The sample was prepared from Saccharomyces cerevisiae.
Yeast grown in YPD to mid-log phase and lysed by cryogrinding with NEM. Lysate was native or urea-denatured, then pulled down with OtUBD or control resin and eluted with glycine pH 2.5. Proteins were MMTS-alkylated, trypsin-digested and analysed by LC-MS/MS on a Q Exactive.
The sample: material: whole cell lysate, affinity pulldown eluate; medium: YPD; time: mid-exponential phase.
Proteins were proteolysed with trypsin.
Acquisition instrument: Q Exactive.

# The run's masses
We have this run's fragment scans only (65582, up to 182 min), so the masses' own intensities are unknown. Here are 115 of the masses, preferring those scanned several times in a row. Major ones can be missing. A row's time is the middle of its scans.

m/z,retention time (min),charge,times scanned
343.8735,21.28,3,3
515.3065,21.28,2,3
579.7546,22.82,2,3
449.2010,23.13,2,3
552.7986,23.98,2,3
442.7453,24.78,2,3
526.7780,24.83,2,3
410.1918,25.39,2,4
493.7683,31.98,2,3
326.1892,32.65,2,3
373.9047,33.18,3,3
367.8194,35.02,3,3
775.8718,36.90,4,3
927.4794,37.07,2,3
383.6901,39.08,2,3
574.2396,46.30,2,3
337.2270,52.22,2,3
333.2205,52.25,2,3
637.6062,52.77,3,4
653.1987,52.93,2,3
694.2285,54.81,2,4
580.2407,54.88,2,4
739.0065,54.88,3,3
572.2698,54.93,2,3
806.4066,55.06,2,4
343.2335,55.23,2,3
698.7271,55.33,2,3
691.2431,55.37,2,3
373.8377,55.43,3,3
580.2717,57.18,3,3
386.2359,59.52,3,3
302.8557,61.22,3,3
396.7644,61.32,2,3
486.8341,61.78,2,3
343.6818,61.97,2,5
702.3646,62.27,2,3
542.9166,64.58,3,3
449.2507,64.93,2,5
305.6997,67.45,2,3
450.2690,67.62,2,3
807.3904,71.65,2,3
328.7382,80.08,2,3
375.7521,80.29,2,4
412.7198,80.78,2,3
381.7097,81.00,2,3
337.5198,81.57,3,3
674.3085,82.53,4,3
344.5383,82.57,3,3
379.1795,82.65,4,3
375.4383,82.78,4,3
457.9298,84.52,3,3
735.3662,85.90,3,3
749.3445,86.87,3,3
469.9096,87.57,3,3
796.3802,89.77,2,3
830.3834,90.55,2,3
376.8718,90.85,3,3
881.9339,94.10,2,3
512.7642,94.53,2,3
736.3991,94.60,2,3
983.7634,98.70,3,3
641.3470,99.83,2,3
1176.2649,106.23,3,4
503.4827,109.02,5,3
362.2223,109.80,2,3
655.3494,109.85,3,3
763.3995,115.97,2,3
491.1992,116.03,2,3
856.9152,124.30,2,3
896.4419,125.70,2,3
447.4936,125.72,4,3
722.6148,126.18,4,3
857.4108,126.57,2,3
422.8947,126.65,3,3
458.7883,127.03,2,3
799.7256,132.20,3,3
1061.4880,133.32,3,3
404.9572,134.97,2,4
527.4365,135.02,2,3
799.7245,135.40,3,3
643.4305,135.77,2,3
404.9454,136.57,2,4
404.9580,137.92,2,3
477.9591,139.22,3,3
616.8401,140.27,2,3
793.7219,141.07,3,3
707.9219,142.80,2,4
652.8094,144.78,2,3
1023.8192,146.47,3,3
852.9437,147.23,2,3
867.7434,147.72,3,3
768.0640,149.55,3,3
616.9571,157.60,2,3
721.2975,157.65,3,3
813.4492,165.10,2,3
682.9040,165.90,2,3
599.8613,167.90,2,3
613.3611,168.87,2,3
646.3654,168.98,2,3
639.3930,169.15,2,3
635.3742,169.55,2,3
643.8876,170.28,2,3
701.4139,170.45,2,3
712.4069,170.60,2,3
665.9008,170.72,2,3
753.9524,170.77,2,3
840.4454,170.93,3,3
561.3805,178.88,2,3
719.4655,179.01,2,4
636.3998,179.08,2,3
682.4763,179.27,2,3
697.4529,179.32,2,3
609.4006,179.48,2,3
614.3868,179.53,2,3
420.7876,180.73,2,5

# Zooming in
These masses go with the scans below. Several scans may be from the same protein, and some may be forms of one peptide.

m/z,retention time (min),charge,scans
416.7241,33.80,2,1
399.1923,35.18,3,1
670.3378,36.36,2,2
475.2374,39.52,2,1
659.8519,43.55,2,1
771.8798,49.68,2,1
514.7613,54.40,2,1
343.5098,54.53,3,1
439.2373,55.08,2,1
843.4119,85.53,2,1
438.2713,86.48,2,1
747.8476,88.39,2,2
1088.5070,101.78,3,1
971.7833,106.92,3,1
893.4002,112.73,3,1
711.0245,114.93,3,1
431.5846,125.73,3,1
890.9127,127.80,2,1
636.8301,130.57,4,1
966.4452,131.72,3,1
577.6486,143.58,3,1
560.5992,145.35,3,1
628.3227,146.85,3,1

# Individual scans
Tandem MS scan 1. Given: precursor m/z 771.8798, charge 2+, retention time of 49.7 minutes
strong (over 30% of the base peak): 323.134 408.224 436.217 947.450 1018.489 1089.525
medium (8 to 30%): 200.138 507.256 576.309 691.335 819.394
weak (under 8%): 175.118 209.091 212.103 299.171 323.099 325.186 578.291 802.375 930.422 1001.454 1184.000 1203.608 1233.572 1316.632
Proposed peptide: EPNLAAQQDSTNVR
Reliability: 99%
Protein: Proteasome component ECM29 (ECM29, P38737)
Peaks accounted for:
175.118  y1
209.091  b2-H2O
212.103  PN internal
299.171  NLA internal
323.134  b3-H2O
325.186  PNL internal
436.217  b4-H2O
507.256  b5-H2O
576.309  y5
578.291  b6-H2O
691.335  y6
819.394  y7
930.422  y8-NH3
947.450  y8
1001.454  y9-NH3
1018.489  y9
1089.525  y10

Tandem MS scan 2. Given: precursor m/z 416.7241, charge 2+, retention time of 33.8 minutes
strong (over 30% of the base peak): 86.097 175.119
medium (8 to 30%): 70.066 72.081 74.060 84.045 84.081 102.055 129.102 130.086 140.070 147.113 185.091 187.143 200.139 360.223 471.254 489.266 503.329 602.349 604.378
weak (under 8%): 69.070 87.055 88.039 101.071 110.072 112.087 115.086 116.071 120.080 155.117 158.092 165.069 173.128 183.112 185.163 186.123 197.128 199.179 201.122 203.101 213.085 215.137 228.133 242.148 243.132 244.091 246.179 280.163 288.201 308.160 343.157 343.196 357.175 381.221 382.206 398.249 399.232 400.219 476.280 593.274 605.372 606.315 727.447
Proposed peptide: ETIENVK
Reliability: 98%
Protein: Proteasome component ECM29 (ECM29, P38737)
Peaks accounted for:
72.081  imm. V
74.060  imm. T
84.045  imm. E-H2O
84.081  imm. K-NH3
86.097  imm. L/I
87.055  imm. N
102.055  a1
129.102  y1-H2O
130.086  y1-NH3
147.113  y1
203.101  a2
213.085  b2-H2O
246.179  y2
343.196  y3-NH3
357.175  IEN internal
360.223  y3
471.254  y4-H2O
489.266  y4
602.349  y5

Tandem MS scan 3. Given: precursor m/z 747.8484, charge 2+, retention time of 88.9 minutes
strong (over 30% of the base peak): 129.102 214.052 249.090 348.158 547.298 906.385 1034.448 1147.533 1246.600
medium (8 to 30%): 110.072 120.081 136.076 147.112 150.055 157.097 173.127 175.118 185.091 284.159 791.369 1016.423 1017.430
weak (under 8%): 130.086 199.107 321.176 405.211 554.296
Proposed peptide: TM[+15.9949]VIQDEDWSVR
Reliability: 99%
Protein: Proteasome component ECM29 (ECM29, P38737)
Peaks accounted for:
175.118  y1
185.091  b2-CH4SO
249.090  b2
284.159  b3-CH4SO
348.158  b3
547.298  y4
791.369  y6
906.385  y7
1017.430  y8-NH3
1034.448  y8
1147.533  y9
1246.600  y10

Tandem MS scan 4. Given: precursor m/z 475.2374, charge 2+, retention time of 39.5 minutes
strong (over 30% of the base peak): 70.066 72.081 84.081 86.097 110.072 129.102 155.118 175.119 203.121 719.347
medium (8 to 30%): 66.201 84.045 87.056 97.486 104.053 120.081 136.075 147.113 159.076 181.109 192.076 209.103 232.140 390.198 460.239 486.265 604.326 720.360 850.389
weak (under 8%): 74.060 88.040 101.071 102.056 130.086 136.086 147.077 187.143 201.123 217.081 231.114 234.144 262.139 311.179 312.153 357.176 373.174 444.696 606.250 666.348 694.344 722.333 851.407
Proposed peptide: VMDTIQDK
Reliability: 99%
Protein: Proteasome component ECM29 (ECM29, P38737)
Peaks accounted for:
72.081  imm. V
74.060  imm. T
84.045  imm. Q-NH3
84.081  imm. K-NH3
86.097  imm. L/I
88.040  imm. D
101.071  imm. Q
104.053  imm. M
129.102  y1-H2O
130.086  y1-NH3
147.113  y1
203.121  a2
217.081  DT internal
231.114  b2
262.139  y2
357.176  IQD internal
373.174  y3-NH3
390.198  y3
486.265  y4-NH3
604.326  y5
719.347  y6
850.389  y7

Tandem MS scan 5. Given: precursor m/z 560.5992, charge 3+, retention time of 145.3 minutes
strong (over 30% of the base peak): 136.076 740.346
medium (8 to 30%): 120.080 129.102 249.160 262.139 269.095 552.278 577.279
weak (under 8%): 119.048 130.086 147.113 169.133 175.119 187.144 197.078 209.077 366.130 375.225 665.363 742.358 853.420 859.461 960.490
Proposed peptide: no peptide assigned

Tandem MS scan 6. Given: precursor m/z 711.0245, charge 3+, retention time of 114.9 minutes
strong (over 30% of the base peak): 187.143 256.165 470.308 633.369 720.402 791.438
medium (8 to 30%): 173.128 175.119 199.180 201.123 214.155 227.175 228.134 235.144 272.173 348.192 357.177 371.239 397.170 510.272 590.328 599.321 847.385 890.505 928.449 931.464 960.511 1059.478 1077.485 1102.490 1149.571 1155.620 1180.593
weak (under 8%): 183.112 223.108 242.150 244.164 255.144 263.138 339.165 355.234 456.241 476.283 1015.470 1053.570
Proposed peptide: IAQSQTM[+15.9949]AETYVASYVVPR picked at isotope +1
Reliability: 99%
Protein: Proteasome component ECM29 (ECM29, P38737)
Peaks accounted for:
175.119  y1
235.144  YV-CO internal
255.144  y2-NH3
263.138  YV internal
272.173  y2
371.239  y3
470.308  y4
633.369  y5
720.402  y6
791.438  y7
890.505  y8
1053.570  y9
1059.478  b10-H2O
1077.485  b10

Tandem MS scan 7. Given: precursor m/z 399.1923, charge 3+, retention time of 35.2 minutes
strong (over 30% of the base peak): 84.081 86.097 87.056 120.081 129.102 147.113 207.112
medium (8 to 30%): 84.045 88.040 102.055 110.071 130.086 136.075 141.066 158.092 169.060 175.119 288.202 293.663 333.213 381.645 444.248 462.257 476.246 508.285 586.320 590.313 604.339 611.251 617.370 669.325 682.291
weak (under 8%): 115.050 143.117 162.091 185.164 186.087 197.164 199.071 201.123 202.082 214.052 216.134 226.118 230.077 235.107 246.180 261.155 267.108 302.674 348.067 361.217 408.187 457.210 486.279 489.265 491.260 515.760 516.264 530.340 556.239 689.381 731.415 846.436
Proposed peptide: TM[+15.9949]DDIKDSVR
Reliability: 90%
Protein: Proteasome component ECM29 (ECM29, P38737)
Peaks accounted for:
84.081  imm. K-NH3
86.097  imm. L/I
88.040  imm. D
158.092  y1-NH3
175.119  y1
302.674  y5++
361.217  y3
476.246  y4
604.339  y5

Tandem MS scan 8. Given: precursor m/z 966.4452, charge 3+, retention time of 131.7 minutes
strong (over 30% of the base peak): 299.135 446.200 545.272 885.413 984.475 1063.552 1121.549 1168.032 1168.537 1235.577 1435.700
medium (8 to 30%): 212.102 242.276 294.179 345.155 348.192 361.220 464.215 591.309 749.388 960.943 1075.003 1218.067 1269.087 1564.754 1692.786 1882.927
Proposed peptide: FSQTVADNNDLQESINHVMYTEVSR
Reliability: 90%
Protein: Proteasome component ECM29 (ECM29, P38737)
Peaks accounted for:
345.155  b3-H2O
361.220  y3
446.200  b4-H2O
464.215  b4
545.272  b5-H2O
591.309  y5
885.413  y7
960.943  y16++
984.475  y8
1075.003  y18++
1121.549  y9
1168.032  y20++
1168.537  y20++ M+1
1235.577  y10
1269.087  b22++
1435.700  y12
1564.754  y13
1692.786  y14

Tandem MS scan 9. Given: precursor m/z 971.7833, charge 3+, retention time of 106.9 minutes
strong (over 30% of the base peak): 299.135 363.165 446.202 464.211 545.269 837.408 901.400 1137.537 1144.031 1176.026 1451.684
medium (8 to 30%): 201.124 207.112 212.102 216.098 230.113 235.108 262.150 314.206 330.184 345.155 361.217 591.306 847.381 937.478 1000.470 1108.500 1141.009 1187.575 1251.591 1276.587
Against scan 8, this peptide measures about 16.01 Da heavier. Recurring here: scan 8's b4, y3 and y5. Moved by the same mass, divided by the ion's charge: that scan's y8 to 1000.470, y12 to 1451.684, y20++ to 1176.026.
Proposed peptide: FSQTVADNNDLQESINHVM[+15.9949]YTEVSR
Reliability: 99%
Protein: Proteasome component ECM29 (ECM29, P38737)
Peaks accounted for:
201.124  TV internal
207.112  a2
212.102  QT-H2O internal
216.098  SQ internal
230.113  QT internal
235.108  b2
262.150  y2
345.155  b3-H2O
361.217  y3
363.165  b3
446.202  b4-H2O
464.211  b4
545.269  b5-H2O
591.306  y5
837.408  y7-CH4SO
901.400  y7
1000.470  y8
1137.537  y9
1144.031  y20-CH4SO++
1176.026  y20++
1187.575  y10-CH4SO
1451.684  y12

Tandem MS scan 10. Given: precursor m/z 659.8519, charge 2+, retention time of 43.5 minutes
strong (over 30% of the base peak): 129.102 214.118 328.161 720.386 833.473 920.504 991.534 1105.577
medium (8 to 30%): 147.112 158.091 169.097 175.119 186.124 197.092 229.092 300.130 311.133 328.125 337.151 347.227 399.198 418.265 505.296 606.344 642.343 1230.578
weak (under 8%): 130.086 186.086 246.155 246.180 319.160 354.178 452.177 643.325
Proposed peptide: VNNASINTSATVK
Reliability: 99%
Protein: Proteasome component ECM29 (ECM29, P38737)
Peaks accounted for:
129.102  y1-H2O
130.086  y1-NH3
147.112  y1
158.091  NA-CO internal
186.086  NA internal
186.124  a2
197.092  b2-NH3
214.118  b2
229.092  NN internal
246.180  y2
300.130  NNA internal
311.133  b3-NH3
328.161  b3
347.227  y3
399.198  b4
418.265  y4
505.296  y5
606.344  y6
720.386  y7
833.473  y8
920.504  y9
991.534  y10
1105.577  y11

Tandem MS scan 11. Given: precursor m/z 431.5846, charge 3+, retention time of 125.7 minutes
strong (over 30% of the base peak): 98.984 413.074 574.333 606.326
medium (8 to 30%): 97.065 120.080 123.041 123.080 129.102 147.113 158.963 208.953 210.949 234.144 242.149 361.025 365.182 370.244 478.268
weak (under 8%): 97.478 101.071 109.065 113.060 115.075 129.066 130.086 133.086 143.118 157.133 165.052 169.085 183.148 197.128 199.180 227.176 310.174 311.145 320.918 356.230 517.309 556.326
Proposed peptide: KGIAFGLGAIMSK
Reliability: 99%
Protein: Proteasome component ECM29 (ECM29, P38737)
Peaks accounted for:
109.065  y2-NH3++
120.080  imm. F
129.102  y1-H2O
130.086  y1-NH3
147.113  y1
234.144  y2
242.149  GIA internal
365.182  y3
370.244  b4
478.268  y4
517.309  b5
556.326  b6-H2O
574.333  b6
606.326  y6

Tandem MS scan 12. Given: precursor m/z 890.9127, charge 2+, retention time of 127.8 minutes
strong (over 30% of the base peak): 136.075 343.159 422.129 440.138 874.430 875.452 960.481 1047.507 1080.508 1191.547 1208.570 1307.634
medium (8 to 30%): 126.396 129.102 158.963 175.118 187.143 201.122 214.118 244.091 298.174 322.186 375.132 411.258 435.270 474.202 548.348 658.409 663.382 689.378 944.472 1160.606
Proposed peptide: VNEMVQGMNDDIFIR
Reliability: 90%
Protein: Proteasome component ECM29 (ECM29, P38737)
Peaks accounted for:
175.118  y1
214.118  b2
244.091  NE internal
343.159  b3
375.132  NEM internal
435.270  y3
474.202  b4
548.348  y4
663.382  y5
874.430  y7-H2O
1080.508  y9
1191.547  y10-NH3
1208.570  y10
1307.634  y11

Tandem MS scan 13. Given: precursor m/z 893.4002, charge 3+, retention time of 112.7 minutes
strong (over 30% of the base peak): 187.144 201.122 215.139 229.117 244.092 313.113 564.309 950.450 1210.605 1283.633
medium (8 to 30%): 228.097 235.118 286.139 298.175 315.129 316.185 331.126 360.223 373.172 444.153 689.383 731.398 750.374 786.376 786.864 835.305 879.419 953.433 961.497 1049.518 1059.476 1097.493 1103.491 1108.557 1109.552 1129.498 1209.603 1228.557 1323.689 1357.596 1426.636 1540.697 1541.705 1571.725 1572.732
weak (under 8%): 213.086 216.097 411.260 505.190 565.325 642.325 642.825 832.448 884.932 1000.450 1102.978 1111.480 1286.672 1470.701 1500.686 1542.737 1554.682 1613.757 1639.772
Proposed peptide: DIGSTSPDYENSEPHVAEADFLER
Reliability: 99%
Protein: Fructose-2,6-bisphosphatase (FBP26, P32604)
Peaks accounted for:
201.122  a2
229.117  b2
286.139  b3
313.113  ENS-H2O internal
331.126  ENS internal
373.172  b4
505.190  PDYE internal
564.309  y4
642.325  y11++
642.825  y11++ M+1
750.374  y6
879.419  y7
950.450  y8
953.433  y16++
1049.518  y9
1059.476  y18++
1102.978  y19++
1283.633  y11
1613.757  y14

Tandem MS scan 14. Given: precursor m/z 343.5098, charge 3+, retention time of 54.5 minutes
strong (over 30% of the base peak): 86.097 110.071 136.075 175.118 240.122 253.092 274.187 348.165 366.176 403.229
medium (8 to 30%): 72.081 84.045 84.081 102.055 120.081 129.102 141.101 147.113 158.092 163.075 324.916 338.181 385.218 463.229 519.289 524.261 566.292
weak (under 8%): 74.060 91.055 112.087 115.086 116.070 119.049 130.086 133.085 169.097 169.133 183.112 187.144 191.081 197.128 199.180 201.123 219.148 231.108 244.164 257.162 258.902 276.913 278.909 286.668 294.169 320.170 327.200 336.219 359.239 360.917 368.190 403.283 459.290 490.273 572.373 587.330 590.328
Proposed peptide: HDLPYEVR
Reliability: 99%
Protein: Vitamin H transporter (VHT1, P53241)
Peaks accounted for:
72.081  imm. V
84.045  imm. E-H2O
86.097  imm. L/I
102.055  imm. E
110.071  imm. H
112.087  imm. R-NH3
136.075  imm. Y
158.092  y1-NH3
175.118  y1
253.092  b2
257.162  y2-NH3
274.187  y2
338.181  a3
348.165  b3-H2O
366.176  b3
385.218  y3-H2O
403.229  y3
463.229  b4
566.292  y4

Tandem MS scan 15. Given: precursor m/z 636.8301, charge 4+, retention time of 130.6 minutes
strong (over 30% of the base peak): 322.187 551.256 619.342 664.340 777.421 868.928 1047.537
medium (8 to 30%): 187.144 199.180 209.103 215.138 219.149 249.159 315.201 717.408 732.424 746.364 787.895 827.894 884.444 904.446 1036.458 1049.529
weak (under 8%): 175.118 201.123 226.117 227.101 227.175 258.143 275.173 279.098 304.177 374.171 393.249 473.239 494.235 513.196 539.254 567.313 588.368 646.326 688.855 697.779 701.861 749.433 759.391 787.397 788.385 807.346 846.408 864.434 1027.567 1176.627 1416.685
Proposed peptide: HALGN[+0.9840]GIILYDSNKGEELPEFVK
Reliability: 95%
Protein: Vitamin H transporter (VHT1, P53241)
Peaks accounted for:
199.180  II-CO internal
209.103  b2
227.101  PE internal
227.175  II internal
279.098  YD internal
304.177  b3-H2O
322.187  b3
374.171  PEF internal
393.249  y3
473.239  PEFV internal
494.235  b5
551.256  b6
619.342  y5
646.326  b7-H2O
664.340  b7
688.855  y12++
732.424  y6
746.364  y13++
749.433  a8
777.421  b8
827.894  y14++
884.444  y15++
1047.537  y9

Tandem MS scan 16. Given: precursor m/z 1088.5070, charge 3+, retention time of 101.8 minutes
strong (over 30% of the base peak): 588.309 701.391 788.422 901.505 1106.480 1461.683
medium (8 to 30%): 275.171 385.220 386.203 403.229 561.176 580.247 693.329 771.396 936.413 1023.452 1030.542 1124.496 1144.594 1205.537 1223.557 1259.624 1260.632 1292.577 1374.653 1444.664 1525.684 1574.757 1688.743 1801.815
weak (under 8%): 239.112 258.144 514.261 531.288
Proposed peptide: VNNDHINESTVSSQYLSDDNELSLGQQQK picked at isotope +1
Reliability: 90%
Peaks accounted for:
258.144  y2-NH3
275.171  y2
385.220  y3-H2O
386.203  y3-NH3
403.229  y3
514.261  y4-NH3
531.288  y4
580.247  b5
588.309  y5
693.329  b6
701.391  y6
771.396  y7-NH3
788.422  y7
901.505  y8
936.413  b8
1023.452  b9
1030.542  y9
1106.480  b10-H2O
1124.496  b10
1144.594  y10
1205.537  b11-H2O
1223.557  b11
1259.624  y11
1260.632  y11 M+1
1292.577  b12-H2O
1374.653  y12
1444.664  y13-NH3
1461.683  y13
1525.684  b14
1574.757  y14
1688.743  b15
1801.815  b16

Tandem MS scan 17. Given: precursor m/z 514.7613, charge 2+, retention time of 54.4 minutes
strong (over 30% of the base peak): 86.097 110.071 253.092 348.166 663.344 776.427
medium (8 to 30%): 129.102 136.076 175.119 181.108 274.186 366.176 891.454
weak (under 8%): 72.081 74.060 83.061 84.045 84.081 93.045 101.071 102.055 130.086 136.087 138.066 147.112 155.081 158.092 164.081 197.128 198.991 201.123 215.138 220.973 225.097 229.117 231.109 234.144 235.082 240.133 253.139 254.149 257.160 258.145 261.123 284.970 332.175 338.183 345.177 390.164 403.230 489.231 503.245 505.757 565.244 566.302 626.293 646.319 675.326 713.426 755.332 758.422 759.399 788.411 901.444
The same neutral mass as scan 14, in a different charge state and at about the same time. The peaks in common include scan 14's b2, b3, y1, y2 and y3.
Proposed peptide: HDLPYEVR
Reliability: 99%
Protein: Vitamin H transporter (VHT1, P53241)
Peaks accounted for:
72.081  imm. V
84.045  imm. E-H2O
86.097  imm. L/I
102.055  imm. E
110.071  imm. H
136.076  imm. Y
158.092  y1-NH3
175.119  y1
201.123  DL-CO internal
225.097  a2
229.117  DL internal
235.082  b2-H2O
253.092  b2
257.160  y2-NH3
261.123  PY internal
274.186  y2
332.175  y5++
338.183  a3
348.166  b3-H2O
366.176  b3
390.164  PYE internal
403.230  y3
489.231  DLPY internal
503.245  LPYE internal
505.757  prec-H2O++
626.293  b5
646.319  y5-NH3
663.344  y5
755.332  b6
758.422  y6-H2O
759.399  y6-NH3
776.427  y6
891.454  y7

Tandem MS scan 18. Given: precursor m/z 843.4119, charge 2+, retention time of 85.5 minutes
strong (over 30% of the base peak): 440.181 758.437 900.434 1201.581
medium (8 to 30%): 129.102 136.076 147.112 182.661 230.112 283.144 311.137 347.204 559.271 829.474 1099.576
Proposed peptide: FYEFAKPNDENALK
Reliability: 90%
Protein: tRNA(His) guanylyltransferase (THG1, P53215)
Peaks accounted for:
129.102  y1-H2O
136.076  imm. Y
147.112  y1
283.144  a2
311.137  b2
347.204  FAK internal
440.181  b3
900.434  y8
1099.576  y10

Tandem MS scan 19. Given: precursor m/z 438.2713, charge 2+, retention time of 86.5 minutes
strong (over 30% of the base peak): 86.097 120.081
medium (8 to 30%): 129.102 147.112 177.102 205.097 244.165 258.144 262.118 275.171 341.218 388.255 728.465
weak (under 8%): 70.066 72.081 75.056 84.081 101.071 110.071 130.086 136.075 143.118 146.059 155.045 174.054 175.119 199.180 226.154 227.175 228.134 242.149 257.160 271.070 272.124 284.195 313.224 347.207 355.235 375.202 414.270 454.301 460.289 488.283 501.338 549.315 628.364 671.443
Proposed peptide: FGGLIIQK
Reliability: 99%
Protein: Proteasome component ECM29 (ECM29, P38737)
Peaks accounted for:
84.081  imm. K-NH3
86.097  imm. L/I
101.071  imm. Q
120.081  imm. F
129.102  y1-H2O
130.086  y1-NH3
147.112  y1
177.102  a2
199.180  LI-CO internal
205.097  b2
227.175  LI internal
228.134  GGL internal
242.149  IQ internal
257.160  y2-H2O
258.144  y2-NH3
262.118  b3
275.171  y2
284.195  GLI internal
341.218  GGLI internal
347.207  a4
355.235  IIQ internal
375.202  b4
388.255  y3
460.289  a5
488.283  b5
501.338  y4
671.443  y6
728.465  y7

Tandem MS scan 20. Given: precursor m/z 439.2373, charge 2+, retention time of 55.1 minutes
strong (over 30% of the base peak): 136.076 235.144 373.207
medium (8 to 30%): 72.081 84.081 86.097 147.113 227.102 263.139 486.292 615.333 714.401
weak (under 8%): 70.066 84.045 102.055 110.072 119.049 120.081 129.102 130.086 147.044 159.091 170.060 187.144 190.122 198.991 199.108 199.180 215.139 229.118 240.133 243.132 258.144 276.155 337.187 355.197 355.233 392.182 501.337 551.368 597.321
Proposed peptide: YVELPEK
Reliability: 99%
Protein: Pyrroline-5-carboxylate reductase (PRO3, P32263)
Peaks accounted for:
70.066  imm. P
72.081  imm. V
84.045  imm. E-H2O
84.081  imm. K-NH3
86.097  imm. L/I
102.055  imm. E
129.102  y1-H2O
130.086  y1-NH3
136.076  imm. Y
147.113  y1
199.108  PE-CO internal
215.139  EL-CO internal
227.102  PE internal
229.118  VE internal
235.144  a2
243.132  EL internal
258.144  y2-H2O
263.139  b2
276.155  y2
355.197  y3-H2O
373.207  y3
392.182  b3
486.292  y4
597.321  y5-H2O
615.333  y5
714.401  y6

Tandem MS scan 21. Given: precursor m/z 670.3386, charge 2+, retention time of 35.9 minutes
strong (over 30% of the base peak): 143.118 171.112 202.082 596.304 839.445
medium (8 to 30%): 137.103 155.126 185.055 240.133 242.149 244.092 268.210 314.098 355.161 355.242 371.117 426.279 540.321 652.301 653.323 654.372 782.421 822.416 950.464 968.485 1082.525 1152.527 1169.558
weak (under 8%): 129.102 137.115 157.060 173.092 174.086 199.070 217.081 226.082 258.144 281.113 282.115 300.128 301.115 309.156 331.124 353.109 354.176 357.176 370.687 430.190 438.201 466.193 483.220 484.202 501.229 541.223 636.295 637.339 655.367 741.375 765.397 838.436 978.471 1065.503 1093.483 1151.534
Proposed peptide: not identified

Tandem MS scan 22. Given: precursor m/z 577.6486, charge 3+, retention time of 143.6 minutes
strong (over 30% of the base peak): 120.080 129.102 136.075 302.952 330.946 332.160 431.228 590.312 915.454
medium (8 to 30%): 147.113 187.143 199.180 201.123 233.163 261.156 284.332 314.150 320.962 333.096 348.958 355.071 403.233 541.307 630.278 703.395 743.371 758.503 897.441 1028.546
Proposed peptide: ITDHYLTALLETVNK
Reliability: 99%
Protein: Glutathione-specific gamma-glutamylcyclotransferase (GCG1, P32656)
Peaks accounted for:
129.102  y1-H2O
136.075  imm. Y
147.113  y1
187.143  a2
261.156  y2
590.312  y5
630.278  b5
703.395  y6
743.371  b6
897.441  b8-H2O
915.454  b8
1028.546  b9

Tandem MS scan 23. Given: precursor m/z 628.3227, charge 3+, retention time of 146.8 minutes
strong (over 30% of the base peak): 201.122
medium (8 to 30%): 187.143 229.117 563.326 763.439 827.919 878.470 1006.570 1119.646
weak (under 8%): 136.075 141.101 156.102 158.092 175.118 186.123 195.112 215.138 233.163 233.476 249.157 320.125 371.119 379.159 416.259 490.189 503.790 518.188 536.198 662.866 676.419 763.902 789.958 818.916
Proposed peptide: DIESDGFIKDSLFQIR
Reliability: 99%
Protein: Uncharacterized vacuolar membrane protein YNL115C (YNL115C, P53925) (or a close relative)
Peaks accounted for:
158.092  y1-NH3
175.118  y1
201.122  a2
229.117  b2
320.125  DGF internal
416.259  y3
503.790  y8++
563.326  y4
676.419  y5
763.439  y6
818.916  y14-H2O++
827.919  y14++
878.470  y7
1006.570  y8
1119.646  y9

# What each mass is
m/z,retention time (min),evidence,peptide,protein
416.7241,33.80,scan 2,ETIENVK,ECM29
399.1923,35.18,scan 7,TM[+15.9949]DDIKDSVR,ECM29
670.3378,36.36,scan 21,unlabelled,-
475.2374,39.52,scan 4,VMDTIQDK,ECM29
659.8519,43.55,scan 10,VNNASINTSATVK,ECM29
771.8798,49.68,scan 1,EPNLAAQQDSTNVR,ECM29
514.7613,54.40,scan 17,HDLPYEVR,VHT1
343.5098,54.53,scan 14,HDLPYEVR,VHT1
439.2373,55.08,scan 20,YVELPEK,PRO3
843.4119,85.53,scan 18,FYEFAKPNDENALK,THG1
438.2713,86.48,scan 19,FGGLIIQK,ECM29
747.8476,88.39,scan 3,TM[+15.9949]VIQDEDWSVR,ECM29
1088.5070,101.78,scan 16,VNNDHINESTVSSQYLSDDNELSLGQQQK picked at isotope +1,-
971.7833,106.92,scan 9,FSQTVADNNDLQESINHVM[+15.9949]YTEVSR,ECM29
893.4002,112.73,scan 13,DIGSTSPDYENSEPHVAEADFLER,FBP26
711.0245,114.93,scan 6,IAQSQTM[+15.9949]AETYVASYVVPR picked at isotope +1,ECM29
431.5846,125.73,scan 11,KGIAFGLGAIMSK,ECM29
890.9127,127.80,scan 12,VNEMVQGMNDDIFIR,ECM29
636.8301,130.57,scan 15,HALGN[+0.9840]GIILYDSNKGEELPEFVK,VHT1
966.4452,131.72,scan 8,FSQTVADNNDLQESINHVMYTEVSR,ECM29
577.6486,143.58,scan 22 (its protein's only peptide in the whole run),ITDHYLTALLETVNK,GCG1 (rests on one peptide)
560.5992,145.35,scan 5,unlabelled,-
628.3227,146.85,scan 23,DIESDGFIKDSLFQIR,YNL115C (or a close relative)

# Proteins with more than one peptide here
- Scans 1, 2, 3, 4, 6, 7, 8, 9, 10, 11, 12 and 19: 11 peptides of Proteasome component ECM29 (ECM29, P38737). These scans cover residues 86-99, 563-575, 636-647, 662-676, 773-791, 855-862, 1113-1125, 1232-1241, 1621-1645, 1816-1822 and 1828-1835 of its 1868 residues.
- Scans 14, 15 and 17: 2 peptides of Vitamin H transporter (VHT1, P53241). These scans cover residues 68-75 and 555-577 of its 593 residues.